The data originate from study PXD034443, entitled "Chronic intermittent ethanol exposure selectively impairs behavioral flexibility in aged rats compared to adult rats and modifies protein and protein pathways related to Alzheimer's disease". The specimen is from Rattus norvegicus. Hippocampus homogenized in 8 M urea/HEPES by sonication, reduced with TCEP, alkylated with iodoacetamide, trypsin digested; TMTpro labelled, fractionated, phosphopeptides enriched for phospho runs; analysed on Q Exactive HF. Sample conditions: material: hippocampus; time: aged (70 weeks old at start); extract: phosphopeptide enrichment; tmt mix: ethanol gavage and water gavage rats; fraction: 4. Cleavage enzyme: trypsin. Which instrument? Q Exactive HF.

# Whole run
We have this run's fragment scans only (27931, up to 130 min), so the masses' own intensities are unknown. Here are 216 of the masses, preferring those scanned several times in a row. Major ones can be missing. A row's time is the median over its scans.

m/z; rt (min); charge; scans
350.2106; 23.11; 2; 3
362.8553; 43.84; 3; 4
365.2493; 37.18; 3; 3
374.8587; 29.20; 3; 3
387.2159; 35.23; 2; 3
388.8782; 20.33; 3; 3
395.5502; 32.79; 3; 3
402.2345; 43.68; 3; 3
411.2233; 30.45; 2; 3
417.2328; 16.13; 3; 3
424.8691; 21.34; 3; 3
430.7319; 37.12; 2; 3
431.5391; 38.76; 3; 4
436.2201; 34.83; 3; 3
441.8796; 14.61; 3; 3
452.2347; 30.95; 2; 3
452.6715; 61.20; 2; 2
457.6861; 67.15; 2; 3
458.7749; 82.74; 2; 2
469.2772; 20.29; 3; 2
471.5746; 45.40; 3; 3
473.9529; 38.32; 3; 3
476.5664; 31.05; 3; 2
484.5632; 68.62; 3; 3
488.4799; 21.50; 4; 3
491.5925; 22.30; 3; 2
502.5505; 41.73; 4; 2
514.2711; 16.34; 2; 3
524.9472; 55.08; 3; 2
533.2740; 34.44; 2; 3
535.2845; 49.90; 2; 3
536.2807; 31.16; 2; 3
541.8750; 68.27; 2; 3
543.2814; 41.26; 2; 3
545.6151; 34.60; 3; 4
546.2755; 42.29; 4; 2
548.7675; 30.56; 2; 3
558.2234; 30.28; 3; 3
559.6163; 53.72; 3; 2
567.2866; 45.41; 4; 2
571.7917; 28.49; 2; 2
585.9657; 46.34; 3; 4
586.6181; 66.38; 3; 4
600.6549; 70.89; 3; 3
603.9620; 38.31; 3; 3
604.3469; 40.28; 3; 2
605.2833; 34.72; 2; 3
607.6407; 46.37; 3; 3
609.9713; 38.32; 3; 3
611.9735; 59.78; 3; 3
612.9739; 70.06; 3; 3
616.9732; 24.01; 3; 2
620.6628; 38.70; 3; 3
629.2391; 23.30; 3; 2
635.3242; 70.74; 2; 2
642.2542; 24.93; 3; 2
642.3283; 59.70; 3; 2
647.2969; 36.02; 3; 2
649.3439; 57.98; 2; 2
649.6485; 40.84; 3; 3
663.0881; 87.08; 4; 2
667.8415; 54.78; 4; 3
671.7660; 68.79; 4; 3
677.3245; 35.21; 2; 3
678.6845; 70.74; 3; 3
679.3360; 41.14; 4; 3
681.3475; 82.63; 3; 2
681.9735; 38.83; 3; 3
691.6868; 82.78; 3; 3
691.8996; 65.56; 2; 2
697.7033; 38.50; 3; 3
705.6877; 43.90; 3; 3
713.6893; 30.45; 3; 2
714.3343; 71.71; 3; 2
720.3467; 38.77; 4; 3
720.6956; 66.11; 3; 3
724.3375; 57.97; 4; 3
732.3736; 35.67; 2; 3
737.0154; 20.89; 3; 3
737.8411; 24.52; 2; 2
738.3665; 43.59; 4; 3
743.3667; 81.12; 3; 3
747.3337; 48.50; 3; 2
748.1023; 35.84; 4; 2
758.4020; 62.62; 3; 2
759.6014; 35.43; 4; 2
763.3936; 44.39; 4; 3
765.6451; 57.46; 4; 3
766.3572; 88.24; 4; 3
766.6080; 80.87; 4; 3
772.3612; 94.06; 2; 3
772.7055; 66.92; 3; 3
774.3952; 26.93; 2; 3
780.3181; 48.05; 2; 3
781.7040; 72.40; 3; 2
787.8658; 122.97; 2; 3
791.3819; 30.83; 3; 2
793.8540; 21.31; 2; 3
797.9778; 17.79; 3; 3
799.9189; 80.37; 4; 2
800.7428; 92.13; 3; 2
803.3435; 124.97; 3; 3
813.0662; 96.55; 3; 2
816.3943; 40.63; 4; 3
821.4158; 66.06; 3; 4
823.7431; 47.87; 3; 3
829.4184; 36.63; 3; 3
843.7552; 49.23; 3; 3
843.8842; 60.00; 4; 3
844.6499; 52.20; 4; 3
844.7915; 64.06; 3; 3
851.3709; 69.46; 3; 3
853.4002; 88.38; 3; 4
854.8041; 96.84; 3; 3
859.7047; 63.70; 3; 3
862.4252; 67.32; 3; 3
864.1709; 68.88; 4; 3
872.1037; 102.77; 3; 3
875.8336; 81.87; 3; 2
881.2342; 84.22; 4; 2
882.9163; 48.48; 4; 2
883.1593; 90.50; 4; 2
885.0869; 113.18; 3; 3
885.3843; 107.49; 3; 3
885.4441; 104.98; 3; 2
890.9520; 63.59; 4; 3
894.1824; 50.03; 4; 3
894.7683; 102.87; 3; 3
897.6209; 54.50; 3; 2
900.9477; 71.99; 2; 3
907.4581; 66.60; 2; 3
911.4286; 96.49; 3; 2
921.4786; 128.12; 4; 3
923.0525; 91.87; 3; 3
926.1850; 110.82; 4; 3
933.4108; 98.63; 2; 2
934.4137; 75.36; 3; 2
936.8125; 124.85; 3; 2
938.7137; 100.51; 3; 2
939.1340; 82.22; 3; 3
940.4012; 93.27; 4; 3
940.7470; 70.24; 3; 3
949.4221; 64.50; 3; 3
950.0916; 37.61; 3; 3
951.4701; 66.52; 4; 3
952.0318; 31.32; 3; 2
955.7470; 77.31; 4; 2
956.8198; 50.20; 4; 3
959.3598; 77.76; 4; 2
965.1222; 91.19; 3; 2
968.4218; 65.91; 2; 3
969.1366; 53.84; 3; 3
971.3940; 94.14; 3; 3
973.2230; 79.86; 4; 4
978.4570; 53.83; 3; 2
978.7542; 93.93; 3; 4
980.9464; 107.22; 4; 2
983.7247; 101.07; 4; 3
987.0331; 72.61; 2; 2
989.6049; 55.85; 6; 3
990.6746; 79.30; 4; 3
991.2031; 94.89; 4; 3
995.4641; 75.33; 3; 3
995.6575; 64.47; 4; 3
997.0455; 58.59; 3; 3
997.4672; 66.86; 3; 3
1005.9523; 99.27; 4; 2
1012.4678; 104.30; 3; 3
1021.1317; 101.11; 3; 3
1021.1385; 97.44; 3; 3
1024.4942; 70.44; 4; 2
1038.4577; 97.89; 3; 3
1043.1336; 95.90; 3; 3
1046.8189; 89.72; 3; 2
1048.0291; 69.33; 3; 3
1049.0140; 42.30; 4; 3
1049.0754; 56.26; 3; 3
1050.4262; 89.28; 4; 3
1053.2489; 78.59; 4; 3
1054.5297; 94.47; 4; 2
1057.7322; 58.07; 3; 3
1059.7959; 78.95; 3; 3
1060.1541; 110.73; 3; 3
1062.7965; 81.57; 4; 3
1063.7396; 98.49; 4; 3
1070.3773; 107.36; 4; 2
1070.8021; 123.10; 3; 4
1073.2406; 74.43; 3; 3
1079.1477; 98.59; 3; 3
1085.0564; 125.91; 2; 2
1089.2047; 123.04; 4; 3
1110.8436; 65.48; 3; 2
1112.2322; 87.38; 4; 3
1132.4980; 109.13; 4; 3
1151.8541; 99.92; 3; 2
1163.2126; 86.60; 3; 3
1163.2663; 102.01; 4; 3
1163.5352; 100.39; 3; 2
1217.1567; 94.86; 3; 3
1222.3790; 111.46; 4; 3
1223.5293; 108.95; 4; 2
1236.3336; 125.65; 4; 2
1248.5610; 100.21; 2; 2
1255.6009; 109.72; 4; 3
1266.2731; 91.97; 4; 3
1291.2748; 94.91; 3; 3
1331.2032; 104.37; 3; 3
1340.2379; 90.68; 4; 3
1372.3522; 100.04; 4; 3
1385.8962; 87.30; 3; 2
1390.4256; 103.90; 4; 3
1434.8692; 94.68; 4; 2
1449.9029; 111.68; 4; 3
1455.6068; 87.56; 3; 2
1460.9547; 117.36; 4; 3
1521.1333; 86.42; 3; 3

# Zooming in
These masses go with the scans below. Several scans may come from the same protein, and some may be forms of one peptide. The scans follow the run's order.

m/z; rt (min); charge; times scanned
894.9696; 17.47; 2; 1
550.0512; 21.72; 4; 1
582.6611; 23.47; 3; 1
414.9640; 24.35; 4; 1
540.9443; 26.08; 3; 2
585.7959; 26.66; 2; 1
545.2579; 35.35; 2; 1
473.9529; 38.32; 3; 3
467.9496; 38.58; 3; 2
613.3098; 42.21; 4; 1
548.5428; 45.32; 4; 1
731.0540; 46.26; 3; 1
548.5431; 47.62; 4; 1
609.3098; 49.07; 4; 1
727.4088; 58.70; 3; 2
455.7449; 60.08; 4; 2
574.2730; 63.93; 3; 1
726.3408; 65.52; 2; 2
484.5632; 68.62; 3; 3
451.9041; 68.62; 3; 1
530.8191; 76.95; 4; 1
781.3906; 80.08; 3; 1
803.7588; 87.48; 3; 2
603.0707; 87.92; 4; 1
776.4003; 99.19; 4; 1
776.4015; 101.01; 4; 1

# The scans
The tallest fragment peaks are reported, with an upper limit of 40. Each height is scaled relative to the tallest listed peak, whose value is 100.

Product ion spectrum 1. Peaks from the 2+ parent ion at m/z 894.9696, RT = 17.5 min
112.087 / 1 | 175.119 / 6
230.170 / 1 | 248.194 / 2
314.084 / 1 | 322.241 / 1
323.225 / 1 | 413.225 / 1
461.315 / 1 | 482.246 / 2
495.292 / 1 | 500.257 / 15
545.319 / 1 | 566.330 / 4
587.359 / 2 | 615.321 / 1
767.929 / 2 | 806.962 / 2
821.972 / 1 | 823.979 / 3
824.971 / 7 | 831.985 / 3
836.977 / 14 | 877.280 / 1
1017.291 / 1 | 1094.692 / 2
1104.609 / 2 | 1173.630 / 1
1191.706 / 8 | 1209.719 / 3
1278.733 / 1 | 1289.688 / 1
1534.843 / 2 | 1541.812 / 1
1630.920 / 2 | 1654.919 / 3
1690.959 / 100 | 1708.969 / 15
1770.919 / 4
Hits:
1. (+304.21)-RGS(+79.97)GK(+304.21)DSHTR: very strong, 98%
Peak annotations: Imm-R-NH3 = 112.087; y1 = 175.119; y3 = 413.225; b1 = 461.315; y4-H2O = 482.246; y4 = 500.257; b3-H3PO4 = 587.359; y7 = 1104.609; y8-H3PO4 = 1173.630; b6-H3PO4 = 1191.706; b7-H3PO4 = 1278.733; b6 = 1289.688

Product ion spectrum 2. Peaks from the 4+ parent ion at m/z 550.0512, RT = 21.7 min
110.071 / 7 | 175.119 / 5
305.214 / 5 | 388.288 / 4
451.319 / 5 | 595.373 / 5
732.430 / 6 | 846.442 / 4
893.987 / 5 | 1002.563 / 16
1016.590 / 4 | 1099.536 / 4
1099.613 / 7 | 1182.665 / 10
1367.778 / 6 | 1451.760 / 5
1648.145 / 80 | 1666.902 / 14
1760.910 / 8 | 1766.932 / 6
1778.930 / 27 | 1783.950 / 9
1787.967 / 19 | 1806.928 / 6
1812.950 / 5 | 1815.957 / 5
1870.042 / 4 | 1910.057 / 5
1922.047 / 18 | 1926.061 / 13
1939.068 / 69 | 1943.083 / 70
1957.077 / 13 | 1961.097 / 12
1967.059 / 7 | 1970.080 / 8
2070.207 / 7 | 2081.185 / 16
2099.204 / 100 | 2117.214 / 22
Hits:
1. (+42.01)-ASQK(+304.21)RPS(+79.97)QRHGSK(+304.21): weak, 55%
2. (+42.01)-AS(+79.97)QK(+304.21)RPSQRHGSK(+304.21): very weak, 10%
These differ only in where the modification sits.
Peak annotations (best match): Imm-H = 110.071; tag ion = 305.214; y1 = 451.319; y3 = 595.373; y4 = 732.430; y6 = 1016.590; y8-H3PO4 = 1182.665; b9-H3PO4 = 1367.778

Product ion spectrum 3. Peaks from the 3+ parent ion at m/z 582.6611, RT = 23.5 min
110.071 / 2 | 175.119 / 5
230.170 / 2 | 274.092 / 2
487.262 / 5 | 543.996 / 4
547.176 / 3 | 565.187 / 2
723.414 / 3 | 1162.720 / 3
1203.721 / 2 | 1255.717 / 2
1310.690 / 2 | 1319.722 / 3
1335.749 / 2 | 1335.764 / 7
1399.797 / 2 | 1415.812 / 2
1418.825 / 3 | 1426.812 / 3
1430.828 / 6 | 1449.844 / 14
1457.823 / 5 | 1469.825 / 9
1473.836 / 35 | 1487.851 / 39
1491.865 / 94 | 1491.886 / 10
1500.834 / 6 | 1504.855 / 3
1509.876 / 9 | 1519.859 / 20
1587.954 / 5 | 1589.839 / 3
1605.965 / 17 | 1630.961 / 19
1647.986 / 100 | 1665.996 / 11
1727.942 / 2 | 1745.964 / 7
Hits:
1. (+304.21)-AS(+79.97)QK(+304.21)RPSQR: strong, 85%
Peak annotations: y1 = 175.119; y4 = 487.262; y7 = 1203.721; precursor = 1745.964

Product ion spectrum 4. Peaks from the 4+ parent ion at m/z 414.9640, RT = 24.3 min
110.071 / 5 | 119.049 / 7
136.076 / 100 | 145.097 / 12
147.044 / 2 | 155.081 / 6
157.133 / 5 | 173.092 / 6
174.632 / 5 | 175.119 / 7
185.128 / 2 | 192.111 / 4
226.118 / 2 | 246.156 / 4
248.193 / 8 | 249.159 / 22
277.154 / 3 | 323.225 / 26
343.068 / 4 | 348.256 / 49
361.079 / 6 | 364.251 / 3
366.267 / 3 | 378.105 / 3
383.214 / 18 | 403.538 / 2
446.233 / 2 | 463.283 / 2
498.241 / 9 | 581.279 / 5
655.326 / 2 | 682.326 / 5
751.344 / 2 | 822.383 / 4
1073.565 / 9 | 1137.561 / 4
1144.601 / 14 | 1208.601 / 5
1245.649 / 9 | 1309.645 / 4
Hits:
1. (+304.21)-YLATASTM(+15.99)DHAR: strong, 90%
Peak annotations: Imm-H = 110.071; Imm-Y = 136.076; y1 = 175.119; y3(2+) = 192.111; y2 = 246.156; y3 = 383.214; y4 = 498.241; y5-CH4SO = 581.279; y6-CH4SO = 682.326

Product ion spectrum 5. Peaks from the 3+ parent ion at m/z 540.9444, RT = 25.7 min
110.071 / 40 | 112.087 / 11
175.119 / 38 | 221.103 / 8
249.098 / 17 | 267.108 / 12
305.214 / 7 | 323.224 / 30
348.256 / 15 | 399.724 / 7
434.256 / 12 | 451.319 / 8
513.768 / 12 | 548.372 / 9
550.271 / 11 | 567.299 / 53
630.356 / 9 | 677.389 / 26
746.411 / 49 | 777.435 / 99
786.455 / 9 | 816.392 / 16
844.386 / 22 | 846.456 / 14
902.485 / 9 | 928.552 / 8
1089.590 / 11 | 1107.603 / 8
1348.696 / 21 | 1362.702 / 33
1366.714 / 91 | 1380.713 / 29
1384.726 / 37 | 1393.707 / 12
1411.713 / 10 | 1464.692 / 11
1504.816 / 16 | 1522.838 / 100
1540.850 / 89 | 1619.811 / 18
Hits:
1. (+304.21)-Q(+0.98)S(+79.97)RSPLPSHAR: weak, 60%
Peak annotations: Imm-H = 110.071; Imm-R-NH3 = 112.087; y1 = 175.119; tag ion = 305.214; b1 = 434.256; y5-NH3 = 550.271; y5 = 567.299; b4-H3PO4 = 746.411; y7 = 777.435; a4 = 816.392; b4 = 844.386; y8-H2O = 846.456; y10-H3PO4 = 1089.590

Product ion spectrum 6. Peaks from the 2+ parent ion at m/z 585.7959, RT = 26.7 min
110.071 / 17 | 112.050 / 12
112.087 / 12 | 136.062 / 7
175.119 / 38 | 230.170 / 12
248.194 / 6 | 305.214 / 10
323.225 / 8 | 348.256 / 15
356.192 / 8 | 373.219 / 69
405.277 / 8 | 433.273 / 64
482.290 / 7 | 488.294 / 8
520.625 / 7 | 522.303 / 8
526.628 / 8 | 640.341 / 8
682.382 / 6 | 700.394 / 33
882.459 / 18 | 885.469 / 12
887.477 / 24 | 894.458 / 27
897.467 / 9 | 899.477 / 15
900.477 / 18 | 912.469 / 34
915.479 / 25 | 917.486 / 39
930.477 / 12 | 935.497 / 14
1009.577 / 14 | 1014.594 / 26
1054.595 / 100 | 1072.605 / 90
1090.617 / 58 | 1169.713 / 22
Hits:
1. (+304.21)-QPST(+79.97)PTR: very weak, 25%
2. (+304.21)-QPS(+79.97)TPTR: very weak, 10%
These differ only in where the modification sits.
Peak annotations (best match): Imm-R-NH3 = 112.087; y1 = 175.119; tag ion = 305.214; y3-NH3 = 356.192; y3 = 373.219; a1 = 405.277; b1 = 433.273; y6-H3PO4 = 640.341; b4-H3PO4 = 700.394

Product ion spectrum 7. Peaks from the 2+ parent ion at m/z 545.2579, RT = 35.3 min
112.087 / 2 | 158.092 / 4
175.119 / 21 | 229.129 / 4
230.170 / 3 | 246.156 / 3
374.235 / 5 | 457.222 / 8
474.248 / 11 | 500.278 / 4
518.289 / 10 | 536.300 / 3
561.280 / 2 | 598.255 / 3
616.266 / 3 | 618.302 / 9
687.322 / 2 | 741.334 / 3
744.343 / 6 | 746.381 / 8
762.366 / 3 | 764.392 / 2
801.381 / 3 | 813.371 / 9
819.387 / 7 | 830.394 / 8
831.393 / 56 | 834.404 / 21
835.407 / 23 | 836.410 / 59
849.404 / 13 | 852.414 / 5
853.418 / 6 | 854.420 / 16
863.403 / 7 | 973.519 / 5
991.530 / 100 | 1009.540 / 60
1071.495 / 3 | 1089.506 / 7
Hits:
1. (+304.21)-S(+79.97)GSPMAR: very strong, 99%
Peak annotations: Imm-R-NH3 = 112.087; y1-NH3 = 158.092; y1 = 175.119; y2-NH3 = 229.129; y2 = 246.156; y4-NH3 = 457.222; y4 = 474.248; b3-H3PO4 = 518.289; y5 = 561.280; b3-H2O = 598.255; b3 = 616.266; y6 = 618.302; b5-H3PO4 = 746.381; precursor = 1089.506

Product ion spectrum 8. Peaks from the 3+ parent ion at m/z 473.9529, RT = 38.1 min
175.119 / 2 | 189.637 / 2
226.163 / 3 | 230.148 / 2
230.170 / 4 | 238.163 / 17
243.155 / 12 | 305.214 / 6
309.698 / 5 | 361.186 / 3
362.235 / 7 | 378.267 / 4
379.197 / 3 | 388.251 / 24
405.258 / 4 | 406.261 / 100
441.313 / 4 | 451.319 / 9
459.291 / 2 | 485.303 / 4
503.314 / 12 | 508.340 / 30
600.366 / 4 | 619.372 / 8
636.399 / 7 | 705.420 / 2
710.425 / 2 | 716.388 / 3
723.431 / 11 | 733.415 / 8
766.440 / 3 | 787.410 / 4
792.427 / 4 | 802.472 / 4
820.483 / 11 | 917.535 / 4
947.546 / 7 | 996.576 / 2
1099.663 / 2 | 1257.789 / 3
Hits:
1. (+304.21)-TPPPSQGK(+304.21): very strong, 99%
Peak annotations: y1(2+) = 226.163; tag ion = 305.214; a1 = 378.267; int. PPPS = 379.197; b1 = 406.261; y1 = 451.319; b2-H2O = 485.303; b2 = 503.314; y2 = 508.340; b3 = 600.366; y3-NH3 = 619.372; y3 = 636.399; y4-H2O = 705.420; precursor(2+) = 710.425; y4 = 723.431; b5-H2O = 766.440; y5-H2O = 802.472; y5 = 820.483; y6 = 917.535; y7-H2O = 996.576

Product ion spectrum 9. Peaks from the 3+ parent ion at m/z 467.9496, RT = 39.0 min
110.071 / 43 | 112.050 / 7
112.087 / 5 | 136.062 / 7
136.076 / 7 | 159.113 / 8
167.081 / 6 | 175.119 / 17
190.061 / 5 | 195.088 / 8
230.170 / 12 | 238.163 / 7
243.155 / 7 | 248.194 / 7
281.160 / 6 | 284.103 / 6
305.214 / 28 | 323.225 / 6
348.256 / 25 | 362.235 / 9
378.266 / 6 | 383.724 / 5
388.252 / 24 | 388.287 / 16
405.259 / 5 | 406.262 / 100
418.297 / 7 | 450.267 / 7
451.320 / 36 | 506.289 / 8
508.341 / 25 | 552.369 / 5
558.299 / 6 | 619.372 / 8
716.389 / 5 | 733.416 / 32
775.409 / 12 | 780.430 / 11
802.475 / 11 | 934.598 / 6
Against scan 8, the neutral mass is about 18.01 Da lighter. The peaks in common include that scan's b1, y1 and y2. Shifted by that mass: that scan's y5 to 802.475.
Hits:
1. (+304.21)-TPPPS(-18.01)QGK(+304.21): strong, 85%
Peak annotations: tag ion = 305.214; a1 = 378.266; b1 = 406.262; y6(2+) = 450.267; y1 = 451.320; y2 = 508.341; y3-NH3 = 619.372; y5 = 802.475

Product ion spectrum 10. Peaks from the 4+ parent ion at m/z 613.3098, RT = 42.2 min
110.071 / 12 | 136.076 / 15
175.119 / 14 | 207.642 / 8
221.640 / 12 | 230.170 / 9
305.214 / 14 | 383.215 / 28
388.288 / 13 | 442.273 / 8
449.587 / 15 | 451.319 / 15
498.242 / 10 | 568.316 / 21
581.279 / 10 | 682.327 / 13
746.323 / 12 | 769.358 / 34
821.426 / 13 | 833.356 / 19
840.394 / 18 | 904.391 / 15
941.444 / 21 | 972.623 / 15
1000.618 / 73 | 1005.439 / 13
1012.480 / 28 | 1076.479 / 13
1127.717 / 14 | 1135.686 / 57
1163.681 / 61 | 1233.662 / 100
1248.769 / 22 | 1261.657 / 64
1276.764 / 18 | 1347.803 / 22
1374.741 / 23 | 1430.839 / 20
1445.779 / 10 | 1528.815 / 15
Compared with scan 4, this peptide measures about 793.38 Da heavier. Shared peaks include that scan's y1, y3 and y4.
Hits:
1. (+304.21)-HGS(+79.97)K(+304.21)YLATASTM(+15.99)DHAR: very strong, 98%
Peak annotations: Imm-H = 110.071; Imm-Y = 136.076; y1 = 175.119; b1(2+) = 221.640; tag ion = 305.214; y3 = 383.215; b1 = 442.273; y4 = 498.242; b3-H3PO4 = 568.316; y5-CH4SO = 581.279; y6-CH4SO = 682.327; y6 = 746.323; y7-CH4SO = 769.358; y7 = 833.356; y8-CH4SO = 840.394; y8 = 904.391; y9-CH4SO = 941.444; b4-H3PO4 = 1000.618; y9 = 1005.439; y10-CH4SO = 1012.480; y10 = 1076.479; b5-H3PO4 = 1163.681; a5 = 1233.662; b5 = 1261.657; b6-H3PO4 = 1276.764; b7-H3PO4 = 1347.803; b6 = 1374.741; b7 = 1445.779; b8-H2O = 1528.815

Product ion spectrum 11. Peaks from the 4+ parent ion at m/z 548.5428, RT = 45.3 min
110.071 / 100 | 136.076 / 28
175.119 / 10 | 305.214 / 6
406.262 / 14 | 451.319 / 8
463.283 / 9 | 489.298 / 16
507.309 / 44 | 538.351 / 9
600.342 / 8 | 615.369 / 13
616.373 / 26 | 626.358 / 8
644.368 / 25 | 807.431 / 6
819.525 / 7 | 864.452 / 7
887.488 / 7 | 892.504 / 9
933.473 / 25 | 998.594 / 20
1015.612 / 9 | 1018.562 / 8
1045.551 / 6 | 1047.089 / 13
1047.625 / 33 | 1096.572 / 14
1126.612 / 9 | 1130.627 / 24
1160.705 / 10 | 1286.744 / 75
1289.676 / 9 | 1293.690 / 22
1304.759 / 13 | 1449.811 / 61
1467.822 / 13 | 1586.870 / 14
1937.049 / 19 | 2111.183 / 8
Hits:
1. (+304.21)-TTHYGS(+79.97)LPQK(+304.21)SQR: very strong, 99%
Peak annotations: Imm-H = 110.071; Imm-Y = 136.076; y1 = 175.119; tag ion = 305.214; b1 = 406.262; b2-H2O = 489.298; b2 = 507.309; y8-H3PO4(2+) = 615.369; a3 = 616.373; b3-H2O = 626.358; b3 = 644.368; b4 = 807.431; b5 = 864.452; b6-H3PO4 = 933.473; y6 = 1047.625; y7 = 1160.705; y9-H3PO4 = 1286.744; y10-H3PO4 = 1449.811; y11-H3PO4 = 1586.870

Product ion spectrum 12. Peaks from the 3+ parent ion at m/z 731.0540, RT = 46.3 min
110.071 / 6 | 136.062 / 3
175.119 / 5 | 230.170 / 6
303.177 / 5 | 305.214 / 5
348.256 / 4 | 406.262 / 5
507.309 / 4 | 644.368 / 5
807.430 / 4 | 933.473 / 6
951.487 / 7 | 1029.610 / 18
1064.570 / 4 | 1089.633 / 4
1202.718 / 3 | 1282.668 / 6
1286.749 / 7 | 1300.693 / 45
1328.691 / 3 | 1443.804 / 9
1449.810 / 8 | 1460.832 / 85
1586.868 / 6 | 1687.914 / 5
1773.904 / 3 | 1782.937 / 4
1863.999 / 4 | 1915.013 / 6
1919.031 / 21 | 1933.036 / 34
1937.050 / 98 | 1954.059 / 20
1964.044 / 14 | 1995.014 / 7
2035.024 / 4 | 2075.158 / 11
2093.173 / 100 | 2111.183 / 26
The same neutral mass as scan 11, at another charge. A modification may sit on another residue here, which would move the fragments between the two sites. The peaks in common include that scan's b1, b2, b3, b4 and y1.
Hits:
1. (+304.21)-TTHYGSLPQK(+304.21)S(+79.97)QR: very strong, 99%
Peak annotations: Imm-H = 110.071; y1 = 175.119; y2 = 303.177; tag ion = 305.214; b1 = 406.262; b2 = 507.309; b3 = 644.368; b4 = 807.430; b6-H2O = 933.473; b6 = 951.487; y6-H3PO4 = 1029.610; b7 = 1064.570; y9-H3PO4 = 1286.749; y10-H3PO4 = 1449.810; y11-H3PO4 = 1586.868; y12-H3PO4 = 1687.914

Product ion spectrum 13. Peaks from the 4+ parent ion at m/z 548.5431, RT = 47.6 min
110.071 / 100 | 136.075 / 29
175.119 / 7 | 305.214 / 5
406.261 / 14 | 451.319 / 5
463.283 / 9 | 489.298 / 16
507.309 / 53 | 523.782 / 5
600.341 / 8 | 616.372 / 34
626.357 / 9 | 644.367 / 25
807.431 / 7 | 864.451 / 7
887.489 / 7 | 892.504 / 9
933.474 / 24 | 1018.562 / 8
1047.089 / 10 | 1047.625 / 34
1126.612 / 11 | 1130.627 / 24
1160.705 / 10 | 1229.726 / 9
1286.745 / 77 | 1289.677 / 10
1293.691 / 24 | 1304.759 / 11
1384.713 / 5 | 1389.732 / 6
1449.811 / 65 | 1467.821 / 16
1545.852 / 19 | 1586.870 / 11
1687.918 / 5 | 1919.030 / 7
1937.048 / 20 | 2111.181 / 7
The same precursor as scan 11, but 2 min later. Shared peaks include that scan's b1, b2, b3, b4, b5, y1, y6 and y7.
Hits:
1. (+304.21)-TTHYGS(+79.97)LPQK(+304.21)SQR: very strong, 99%
Peak annotations: Imm-H = 110.071; Imm-Y = 136.075; y1 = 175.119; tag ion = 305.214; b1 = 406.261; b2-H2O = 489.298; b2 = 507.309; b7-H3PO4(2+) = 523.782; a3 = 616.372; b3-H2O = 626.357; b3 = 644.367; b4 = 807.431; b5 = 864.451; b6-H3PO4 = 933.474; y6 = 1047.625; y7 = 1160.705; y8-H3PO4 = 1229.726; y9-H3PO4 = 1286.745; y9 = 1384.713; y10-H3PO4 = 1449.811; y11-H3PO4 = 1586.870; y12-H3PO4 = 1687.918

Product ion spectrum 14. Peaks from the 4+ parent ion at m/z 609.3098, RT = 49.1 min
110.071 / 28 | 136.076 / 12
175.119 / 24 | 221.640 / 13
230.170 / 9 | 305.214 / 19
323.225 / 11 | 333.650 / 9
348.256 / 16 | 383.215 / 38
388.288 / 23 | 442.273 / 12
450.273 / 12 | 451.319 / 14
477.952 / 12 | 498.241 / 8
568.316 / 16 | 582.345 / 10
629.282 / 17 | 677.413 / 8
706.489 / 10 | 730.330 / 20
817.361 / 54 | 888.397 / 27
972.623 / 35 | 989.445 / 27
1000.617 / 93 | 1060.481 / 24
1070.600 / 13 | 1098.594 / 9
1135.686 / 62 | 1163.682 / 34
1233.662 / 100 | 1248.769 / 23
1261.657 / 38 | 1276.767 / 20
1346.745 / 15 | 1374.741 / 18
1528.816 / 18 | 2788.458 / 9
Against scan 10, the neutral mass is about 16.00 Da lighter. The peaks in common include scan 10's b1, b1(2+), b5, b6, y1, y3 and y4. Moved by the same mass: scan 10's y6 to 730.330, y7 to 817.361, y8 to 888.397, y9 to 989.445, y10 to 1060.481.
Hits:
1. (+304.21)-HGS(+79.97)K(+304.21)YLATASTMDHAR: very strong, 99%
Peak annotations: Imm-H = 110.071; Imm-Y = 136.076; y1 = 175.119; b1(2+) = 221.640; tag ion = 305.214; b3(2+) = 333.650; y3 = 383.215; b1 = 442.273; y4 = 498.241; b3-H3PO4 = 568.316; b5-H3PO4(2+) = 582.345; y5 = 629.282; y6 = 730.330; y7 = 817.361; y8 = 888.397; y9 = 989.445; b4-H3PO4 = 1000.617; y10 = 1060.481; a4 = 1070.600; b4 = 1098.594; b5-H3PO4 = 1163.682; a5 = 1233.662; b5 = 1261.657; b6-H3PO4 = 1276.767; a6 = 1346.745; b6 = 1374.741; b8-H2O = 1528.816

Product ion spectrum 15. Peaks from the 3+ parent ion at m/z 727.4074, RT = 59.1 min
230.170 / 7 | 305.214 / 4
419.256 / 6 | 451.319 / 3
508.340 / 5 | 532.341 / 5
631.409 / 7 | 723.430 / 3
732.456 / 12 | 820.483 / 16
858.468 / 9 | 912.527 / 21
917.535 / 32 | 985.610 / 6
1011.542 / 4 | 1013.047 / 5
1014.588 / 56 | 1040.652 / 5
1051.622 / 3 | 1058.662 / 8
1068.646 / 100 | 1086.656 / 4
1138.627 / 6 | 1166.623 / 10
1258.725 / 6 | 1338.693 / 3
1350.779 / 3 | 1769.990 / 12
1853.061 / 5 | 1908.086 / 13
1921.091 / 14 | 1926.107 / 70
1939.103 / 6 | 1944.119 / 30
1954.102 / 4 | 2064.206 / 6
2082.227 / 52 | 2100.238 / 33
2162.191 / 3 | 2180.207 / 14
Compared with scan 8, the neutral mass is about 760.36 Da heavier. Recurring here: that scan's y1, y2, y4, y5 and y6. Moved by the same mass: scan 8's b1 to 1166.623 (b7 here).
Hits:
1. (+304.21)-NIVTPRT(+79.97)PPPSQGK(+304.21): very strong, 99%
Peak annotations: tag ion = 305.214; b1 = 419.256; y1 = 451.319; y2 = 508.340; b2 = 532.341; b3 = 631.409; y4 = 723.430; b4 = 732.456; y5 = 820.483; y6 = 917.535; b6 = 985.610; y7 = 1014.588; b7-H3PO4 = 1068.646; a7 = 1138.627; b7 = 1166.623; y10-H3PO4 = 1350.779; precursor = 2180.207

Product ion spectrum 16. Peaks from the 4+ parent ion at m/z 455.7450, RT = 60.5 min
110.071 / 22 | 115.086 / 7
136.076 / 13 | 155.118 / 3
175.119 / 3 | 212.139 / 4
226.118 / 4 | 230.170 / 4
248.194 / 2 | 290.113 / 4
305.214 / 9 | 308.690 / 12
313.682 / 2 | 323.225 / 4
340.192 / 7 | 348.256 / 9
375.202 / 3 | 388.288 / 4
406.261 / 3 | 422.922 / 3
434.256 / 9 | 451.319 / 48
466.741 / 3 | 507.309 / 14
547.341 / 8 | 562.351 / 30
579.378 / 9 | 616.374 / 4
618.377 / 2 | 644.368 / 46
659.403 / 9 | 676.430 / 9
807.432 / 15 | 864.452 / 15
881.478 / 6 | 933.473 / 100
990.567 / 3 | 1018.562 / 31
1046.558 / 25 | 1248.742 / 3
Compared with scan 12, this peptide measures about 371.19 Da lighter. Recurring here: that scan's b1, b2, b3 and b4.
Hits:
1. (+304.21)-TTHYGS(+79.97)LPQK(+304.21): very strong, 99%
Peak annotations: Imm-H = 110.071; Imm-Y = 136.076; int. PQ = 226.118; tag ion = 305.214; b3-H2O(2+) = 313.682; b1 = 406.261; y1 = 451.319; b2 = 507.309; y2-NH3 = 562.351; y2 = 579.378; a3 = 616.374; b3 = 644.368; y3-NH3 = 659.403; y3 = 676.430; b4 = 807.432; b5 = 864.452; b6-H3PO4 = 933.473; b7-H3PO4 = 1046.558

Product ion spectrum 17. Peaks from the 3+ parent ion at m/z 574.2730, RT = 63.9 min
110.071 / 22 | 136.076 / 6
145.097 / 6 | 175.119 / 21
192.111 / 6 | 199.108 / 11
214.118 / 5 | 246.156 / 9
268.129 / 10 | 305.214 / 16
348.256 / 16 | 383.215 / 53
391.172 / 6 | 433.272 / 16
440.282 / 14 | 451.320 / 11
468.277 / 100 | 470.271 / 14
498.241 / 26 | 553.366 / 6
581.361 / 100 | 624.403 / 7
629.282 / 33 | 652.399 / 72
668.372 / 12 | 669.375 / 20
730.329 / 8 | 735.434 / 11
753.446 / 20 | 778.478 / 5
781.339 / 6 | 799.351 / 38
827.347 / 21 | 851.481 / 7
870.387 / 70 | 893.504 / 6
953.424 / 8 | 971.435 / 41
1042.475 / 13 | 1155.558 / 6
Against scan 14, the neutral mass is about 713.41 Da lighter. Shared peaks include scan 14's y1, y3, y4, y5 and y6.
Hits:
1. (+304.21)-YLATAS(+79.97)TMDHAR: strong, 95%
Peak annotations: Imm-H = 110.071; Imm-Y = 136.076; y1 = 175.119; y3(2+) = 192.111; y2 = 246.156; tag ion = 305.214; y3 = 383.215; a1 = 440.282; b1 = 468.277; y4 = 498.241; a2 = 553.366; b2 = 581.361; a3 = 624.403; y5 = 629.282; b3 = 652.399; y6 = 730.329; b4-H2O = 735.434; b4 = 753.446; y7-H3PO4 = 799.351; y8-H3PO4 = 870.387; b6-H3PO4 = 893.504; y9-H3PO4 = 971.435; y10-H3PO4 = 1042.475; y11-H3PO4 = 1155.558

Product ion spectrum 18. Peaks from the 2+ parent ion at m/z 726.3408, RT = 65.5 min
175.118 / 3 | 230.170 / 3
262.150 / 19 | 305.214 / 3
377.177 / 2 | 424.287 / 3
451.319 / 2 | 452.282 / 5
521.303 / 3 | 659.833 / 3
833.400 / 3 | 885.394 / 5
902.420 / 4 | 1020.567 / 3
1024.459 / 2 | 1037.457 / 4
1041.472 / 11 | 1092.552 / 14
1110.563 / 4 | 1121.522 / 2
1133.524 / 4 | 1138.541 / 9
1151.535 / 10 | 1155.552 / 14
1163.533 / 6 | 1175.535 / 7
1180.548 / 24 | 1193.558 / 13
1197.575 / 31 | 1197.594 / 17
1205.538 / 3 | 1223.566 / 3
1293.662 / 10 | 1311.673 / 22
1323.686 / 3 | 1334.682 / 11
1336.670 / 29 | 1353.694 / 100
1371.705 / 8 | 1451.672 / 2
Hits:
1. (+304.21)-FS(+79.97)WGGRDSR: strong, 90%
Peak annotations: y1 = 175.118; y2 = 262.150; tag ion = 305.214; y3 = 377.177; a1 = 424.287; b1 = 452.282; b2-H3PO4 = 521.303; y7 = 833.400; y8-H3PO4 = 902.420; b7-H3PO4 = 1092.552; precursor = 1451.672

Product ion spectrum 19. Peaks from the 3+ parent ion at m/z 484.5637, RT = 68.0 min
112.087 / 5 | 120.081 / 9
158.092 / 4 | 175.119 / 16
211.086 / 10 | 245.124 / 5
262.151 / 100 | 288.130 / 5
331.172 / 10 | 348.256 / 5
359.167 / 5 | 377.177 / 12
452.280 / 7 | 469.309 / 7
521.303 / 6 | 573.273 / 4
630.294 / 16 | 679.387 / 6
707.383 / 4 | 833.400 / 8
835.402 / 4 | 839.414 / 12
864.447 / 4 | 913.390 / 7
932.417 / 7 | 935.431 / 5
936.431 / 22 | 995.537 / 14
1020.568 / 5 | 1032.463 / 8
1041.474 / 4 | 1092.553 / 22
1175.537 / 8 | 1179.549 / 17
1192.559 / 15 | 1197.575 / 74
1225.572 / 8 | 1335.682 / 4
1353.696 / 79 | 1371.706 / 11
Same neutral mass as scan 18, in a different charge state, but 3 min later. The peaks in common include scan 18's b1, y1, y2, y3 and y7.
Hits:
1. (+304.21)-FS(+79.97)WGGRDSR: very strong, 99%
Peak annotations: Imm-R-NH3 = 112.087; Imm-F = 120.081; y1-NH3 = 158.092; y1 = 175.119; y2-NH3 = 245.124; y2 = 262.151; y3-H2O = 359.167; y3 = 377.177; b1 = 452.280; b2-H3PO4 = 521.303; y5-NH3 = 573.273; y6-NH3 = 630.294; b3-H3PO4 = 707.383; y7 = 833.400; b7-H3PO4 = 1092.553

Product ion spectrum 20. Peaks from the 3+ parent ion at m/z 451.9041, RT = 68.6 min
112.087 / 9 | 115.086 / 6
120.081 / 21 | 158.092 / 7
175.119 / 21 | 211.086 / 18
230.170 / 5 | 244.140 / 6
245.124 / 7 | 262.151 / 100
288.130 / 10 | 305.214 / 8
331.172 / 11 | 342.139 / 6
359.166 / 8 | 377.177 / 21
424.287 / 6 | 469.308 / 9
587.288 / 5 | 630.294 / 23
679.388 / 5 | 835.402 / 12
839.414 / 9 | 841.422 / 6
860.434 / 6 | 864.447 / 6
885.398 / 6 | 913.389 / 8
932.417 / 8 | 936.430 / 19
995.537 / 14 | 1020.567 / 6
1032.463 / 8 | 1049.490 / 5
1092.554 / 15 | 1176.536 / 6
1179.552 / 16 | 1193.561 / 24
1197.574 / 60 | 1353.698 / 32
Hits:
1. (+304.21)-FS(-18.01)WGGRDSR: weak, 40%
Peak annotations: Imm-R-NH3 = 112.087; Imm-F = 120.081; y1-NH3 = 158.092; y1 = 175.119; y2-H2O = 244.140; y2-NH3 = 245.124; y2 = 262.151; tag ion = 305.214; y3-H2O = 359.166; y3 = 377.177; a1 = 424.287; y6-NH3 = 630.294; a3 = 679.388; y8-NH3 = 885.398; b7 = 1092.554; precursor = 1353.698

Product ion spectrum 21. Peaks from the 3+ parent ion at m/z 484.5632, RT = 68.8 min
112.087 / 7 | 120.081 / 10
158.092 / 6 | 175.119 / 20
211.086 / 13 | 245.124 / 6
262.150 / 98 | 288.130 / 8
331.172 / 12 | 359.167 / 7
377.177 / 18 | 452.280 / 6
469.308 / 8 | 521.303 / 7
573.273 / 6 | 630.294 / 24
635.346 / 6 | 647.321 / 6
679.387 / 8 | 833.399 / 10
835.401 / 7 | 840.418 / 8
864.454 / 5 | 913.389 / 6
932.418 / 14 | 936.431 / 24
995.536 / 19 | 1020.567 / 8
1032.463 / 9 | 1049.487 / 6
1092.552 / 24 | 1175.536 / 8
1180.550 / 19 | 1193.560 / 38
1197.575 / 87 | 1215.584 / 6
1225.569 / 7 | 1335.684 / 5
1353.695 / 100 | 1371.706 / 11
The same neutral mass as scan 18, at another charge, but 3 min later. Recurring here: that scan's b1, y1, y2, y3 and y7.
Hits:
1. (+304.21)-FS(+79.97)WGGRDSR: very strong, 99%
Peak annotations: Imm-R-NH3 = 112.087; Imm-F = 120.081; y1-NH3 = 158.092; y1 = 175.119; y2-NH3 = 245.124; y2 = 262.150; y3-H2O = 359.167; y3 = 377.177; b1 = 452.280; b2-H3PO4 = 521.303; y5-NH3 = 573.273; y6-NH3 = 630.294; y6 = 647.321; y7 = 833.399; b7-H3PO4 = 1092.552

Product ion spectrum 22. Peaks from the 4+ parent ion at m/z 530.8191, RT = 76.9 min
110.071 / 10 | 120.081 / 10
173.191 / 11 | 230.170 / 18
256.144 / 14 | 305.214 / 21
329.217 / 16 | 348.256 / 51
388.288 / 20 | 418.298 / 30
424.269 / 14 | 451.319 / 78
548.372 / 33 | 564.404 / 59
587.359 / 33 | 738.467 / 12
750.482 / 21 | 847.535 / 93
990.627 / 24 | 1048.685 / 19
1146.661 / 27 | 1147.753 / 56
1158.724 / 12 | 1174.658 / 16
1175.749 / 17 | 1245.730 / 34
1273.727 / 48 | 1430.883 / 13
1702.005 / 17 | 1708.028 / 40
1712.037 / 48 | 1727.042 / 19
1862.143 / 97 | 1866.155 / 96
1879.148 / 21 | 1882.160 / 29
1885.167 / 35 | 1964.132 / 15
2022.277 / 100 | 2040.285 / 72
Hits:
1. (+304.21)-RGS(+79.97)GK(+304.21)VPWLK(+304.21): very strong, 99%
Peak annotations: tag ion = 305.214; y4(2+) = 424.269; y1 = 451.319; y2 = 564.404; b3-H3PO4 = 587.359; y3 = 750.482; y4 = 847.535; a5 = 1146.661; b5 = 1174.658; b6-H3PO4 = 1175.749; a6 = 1245.730; b6 = 1273.727

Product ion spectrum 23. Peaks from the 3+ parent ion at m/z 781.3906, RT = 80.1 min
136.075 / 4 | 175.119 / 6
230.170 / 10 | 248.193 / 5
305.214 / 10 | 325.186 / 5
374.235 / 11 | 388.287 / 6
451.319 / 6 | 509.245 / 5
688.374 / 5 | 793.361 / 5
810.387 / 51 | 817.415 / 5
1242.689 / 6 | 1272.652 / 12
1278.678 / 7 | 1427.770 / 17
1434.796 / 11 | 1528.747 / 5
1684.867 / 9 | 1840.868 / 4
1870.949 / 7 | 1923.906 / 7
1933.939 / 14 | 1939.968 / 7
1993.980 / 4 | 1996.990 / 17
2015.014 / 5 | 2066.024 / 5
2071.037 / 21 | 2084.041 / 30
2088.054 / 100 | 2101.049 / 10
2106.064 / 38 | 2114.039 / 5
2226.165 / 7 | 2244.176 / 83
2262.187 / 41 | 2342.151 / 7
Hits:
1. (+304.21)-S(+79.97)WGAEGQK(+304.21)PGFGYGGR: very strong, 99%
Peak annotations: Imm-Y = 136.075; y1 = 175.119; tag ion = 305.214; y5 = 509.245; b4-H3PO4 = 688.374; y8-NH3 = 793.361; y8 = 810.387; b5-H3PO4 = 817.415; y9 = 1242.689; y11 = 1427.770; b8-H3PO4 = 1434.796; y14 = 1684.867; y15 = 1870.949; precursor = 2342.151

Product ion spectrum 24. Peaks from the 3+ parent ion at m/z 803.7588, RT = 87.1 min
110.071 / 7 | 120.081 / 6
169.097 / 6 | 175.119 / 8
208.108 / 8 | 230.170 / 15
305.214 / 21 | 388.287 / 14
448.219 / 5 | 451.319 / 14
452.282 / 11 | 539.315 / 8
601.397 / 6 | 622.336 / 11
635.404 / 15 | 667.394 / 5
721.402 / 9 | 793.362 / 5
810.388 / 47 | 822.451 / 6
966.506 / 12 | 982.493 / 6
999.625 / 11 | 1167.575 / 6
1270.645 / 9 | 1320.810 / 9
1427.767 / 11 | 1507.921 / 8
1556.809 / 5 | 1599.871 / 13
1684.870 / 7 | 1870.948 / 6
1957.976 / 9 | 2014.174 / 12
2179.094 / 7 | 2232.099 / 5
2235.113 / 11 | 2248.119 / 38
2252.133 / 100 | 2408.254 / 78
Relative to scan 23, this peptide measures about 67.10 Da heavier. Shared peaks include scan 23's y1, y8, y11, y14 and y15.
Hits:
1. (+304.21)-FSWGAEGQK(+304.21)PGFGYGGR: very strong, 99%
Peak annotations: Imm-F = 120.081; y1 = 175.119; tag ion = 305.214; b1 = 452.282; b2 = 539.315; y8-NH3 = 793.362; y8 = 810.388; b6 = 982.493; b8 = 1167.575; y11 = 1427.767; y12 = 1556.809; b9 = 1599.871; y14 = 1684.870; y15 = 1870.948; y16 = 1957.976

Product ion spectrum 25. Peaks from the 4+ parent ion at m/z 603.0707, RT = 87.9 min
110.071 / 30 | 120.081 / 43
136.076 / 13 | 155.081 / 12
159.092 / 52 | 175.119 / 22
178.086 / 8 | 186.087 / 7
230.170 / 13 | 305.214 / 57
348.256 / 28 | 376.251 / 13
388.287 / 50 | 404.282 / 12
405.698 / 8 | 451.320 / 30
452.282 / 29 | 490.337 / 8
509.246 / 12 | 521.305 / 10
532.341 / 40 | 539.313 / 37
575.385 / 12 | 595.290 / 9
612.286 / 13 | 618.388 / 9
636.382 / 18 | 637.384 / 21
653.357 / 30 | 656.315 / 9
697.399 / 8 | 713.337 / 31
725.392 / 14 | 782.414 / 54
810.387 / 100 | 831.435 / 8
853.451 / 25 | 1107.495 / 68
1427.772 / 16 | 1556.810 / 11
Same neutral mass as scan 24, in a different charge state. Recurring here: that scan's b1, b2, y1, y8, y11 and y12.
Hits:
1. (+304.21)-FSWGAEGQK(+304.21)PGFGYGGR: very strong, 99%
Peak annotations: Imm-F = 120.081; Imm-Y = 136.076; int. PG = 155.081; Imm-W = 159.092; y1 = 175.119; int. GQ = 186.087; tag ion = 305.214; y8(2+) = 405.698; b1 = 452.282; y5 = 509.246; b2-H2O = 521.305; b2 = 539.313; int. GQK(+304.21) = 618.388; y6 = 656.315; a3 = 697.399; y7 = 713.337; b3 = 725.392; b4 = 782.414; y8 = 810.387; b5 = 853.451; y11 = 1427.772; y12 = 1556.810

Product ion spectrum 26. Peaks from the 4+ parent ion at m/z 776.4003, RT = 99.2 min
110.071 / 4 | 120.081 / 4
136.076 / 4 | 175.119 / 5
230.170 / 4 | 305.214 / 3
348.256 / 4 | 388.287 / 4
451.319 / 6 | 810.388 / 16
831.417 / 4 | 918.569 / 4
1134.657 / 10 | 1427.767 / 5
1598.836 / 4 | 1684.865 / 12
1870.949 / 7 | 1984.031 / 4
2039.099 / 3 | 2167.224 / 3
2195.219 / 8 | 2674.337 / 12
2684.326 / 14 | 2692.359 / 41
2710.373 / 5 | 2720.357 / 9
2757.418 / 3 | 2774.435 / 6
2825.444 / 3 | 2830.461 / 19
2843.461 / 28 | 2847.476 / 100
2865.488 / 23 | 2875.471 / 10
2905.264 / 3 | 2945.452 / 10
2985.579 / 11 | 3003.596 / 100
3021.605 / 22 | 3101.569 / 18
Compared with scan 23, this peptide measures about 760.42 Da heavier. The peaks in common include scan 23's y1, y8, y11, y14 and y15.
Hits:
1. (+304.21)-GLSLSRFS(+79.97)WGAEGQK(+304.21)PGFGYGGR: moderate, 80%
2. (+304.21)-GLS(+79.97)LSRFSWGAEGQK(+304.21)PGFGYGGR: very weak, 5%
These differ only in where the modification sits.
Peak annotations (best match): Imm-F = 120.081; Imm-Y = 136.076; y1 = 175.119; tag ion = 305.214; y8 = 810.388; b6 = 918.569; b8-H3PO4 = 1134.657; y11 = 1427.767; y14 = 1684.865; y15 = 1870.949; b15-H3PO4 = 2195.219

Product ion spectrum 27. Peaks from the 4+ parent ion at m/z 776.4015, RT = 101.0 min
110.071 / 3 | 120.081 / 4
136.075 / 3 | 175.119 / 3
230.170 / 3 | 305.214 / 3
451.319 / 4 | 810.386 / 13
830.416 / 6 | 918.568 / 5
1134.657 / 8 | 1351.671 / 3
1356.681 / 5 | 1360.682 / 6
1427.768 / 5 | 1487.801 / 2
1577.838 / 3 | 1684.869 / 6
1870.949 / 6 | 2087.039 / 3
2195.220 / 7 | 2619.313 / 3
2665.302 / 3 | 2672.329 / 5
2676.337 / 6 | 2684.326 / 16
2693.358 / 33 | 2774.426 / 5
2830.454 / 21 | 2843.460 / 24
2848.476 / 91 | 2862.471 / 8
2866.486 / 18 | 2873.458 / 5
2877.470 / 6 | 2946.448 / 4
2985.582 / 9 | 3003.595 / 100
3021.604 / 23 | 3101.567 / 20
Compared with scan 23, the neutral mass is about 760.43 Da heavier. Recurring here: scan 23's y1, y8, y11, y14 and y15.
Hits:
1. (+304.21)-GLSLSRFS(+79.97)WGAEGQK(+304.21)PGFGYGGR: strong, 85%
Peak annotations: Imm-F = 120.081; Imm-Y = 136.075; y1 = 175.119; tag ion = 305.214; y8 = 810.386; b6 = 918.568; b8-H3PO4 = 1134.657; y11 = 1427.768; b12-H3PO4 = 1577.838; y14 = 1684.869; y15 = 1870.949; y17-H3PO4 = 2087.039; b15-H3PO4 = 2195.220

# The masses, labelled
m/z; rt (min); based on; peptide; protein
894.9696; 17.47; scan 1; (+304.21)-RGS(+79.97)GK(+304.21)DSHTR; a variant or close relative of Mbp
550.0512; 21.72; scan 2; (+42.01)-ASQK(+304.21)RPS(+79.97)QRHGSK(+304.21) (uncertain); Mbp, if the peptide is right
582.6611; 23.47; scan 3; (+304.21)-AS(+79.97)QK(+304.21)RPSQR; Mbp
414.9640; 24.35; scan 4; (+304.21)-YLATASTM(+15.99)DHAR; Mbp
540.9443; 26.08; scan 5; (+304.21)-Q(+0.98)S(+79.97)RSPLPSHAR (uncertain); Mbp, if the peptide is right
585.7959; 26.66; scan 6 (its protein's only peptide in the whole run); (+304.21)-QPST(+79.97)PTR (only a guess); Map2k2, if the peptide is right (rests on one peptide)
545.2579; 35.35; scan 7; (+304.21)-S(+79.97)GSPMAR; Mbp
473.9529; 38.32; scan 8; (+304.21)-TPPPSQGK(+304.21); Mbp
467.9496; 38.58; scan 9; (+304.21)-TPPPS(-18.01)QGK(+304.21); Mbp
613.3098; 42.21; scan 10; (+304.21)-HGS(+79.97)K(+304.21)YLATASTM(+15.99)DHAR; Mbp
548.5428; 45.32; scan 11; (+304.21)-TTHYGS(+79.97)LPQK(+304.21)SQR; Mbp
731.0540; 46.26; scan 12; (+304.21)-TTHYGSLPQK(+304.21)S(+79.97)QR; Mbp
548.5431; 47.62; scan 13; (+304.21)-TTHYGS(+79.97)LPQK(+304.21)SQR; Mbp
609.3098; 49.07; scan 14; (+304.21)-HGS(+79.97)K(+304.21)YLATASTMDHAR; Mbp
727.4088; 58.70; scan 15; (+304.21)-NIVTPRT(+79.97)PPPSQGK(+304.21); Mbp
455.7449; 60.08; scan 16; (+304.21)-TTHYGS(+79.97)LPQK(+304.21); Mbp
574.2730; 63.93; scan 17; (+304.21)-YLATAS(+79.97)TMDHAR; Mbp
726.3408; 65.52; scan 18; (+304.21)-FS(+79.97)WGGRDSR; a variant or close relative of Mbp
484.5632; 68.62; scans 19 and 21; (+304.21)-FS(+79.97)WGGRDSR; a variant or close relative of Mbp
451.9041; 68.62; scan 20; (+304.21)-FS(-18.01)WGGRDSR (only a guess); a variant or close relative of Mbp, if the peptide is right
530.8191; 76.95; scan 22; (+304.21)-RGS(+79.97)GK(+304.21)VPWLK(+304.21); Mbp
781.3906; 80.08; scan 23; (+304.21)-S(+79.97)WGAEGQK(+304.21)PGFGYGGR; Mbp
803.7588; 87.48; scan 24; (+304.21)-FSWGAEGQK(+304.21)PGFGYGGR; Mbp
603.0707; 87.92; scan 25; (+304.21)-FSWGAEGQK(+304.21)PGFGYGGR; Mbp
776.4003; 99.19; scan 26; (+304.21)-GLSLSRFS(+79.97)WGAEGQK(+304.21)PGFGYGGR (site uncertain); Mbp
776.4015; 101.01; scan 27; (+304.21)-GLSLSRFS(+79.97)WGAEGQK(+304.21)PGFGYGGR; Mbp

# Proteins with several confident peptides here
- Scans 1, 3, 4, 7, 8, 9, 10, 11, 12, 13, 14, 15, 16, 17, 18, 19, 21, 22, 23, 24, 25, 26 and 27: 14 peptides of Myelin basic protein (Mbp, P02688) or of its close relatives. Scans 2, 5 and 20 may belong here too.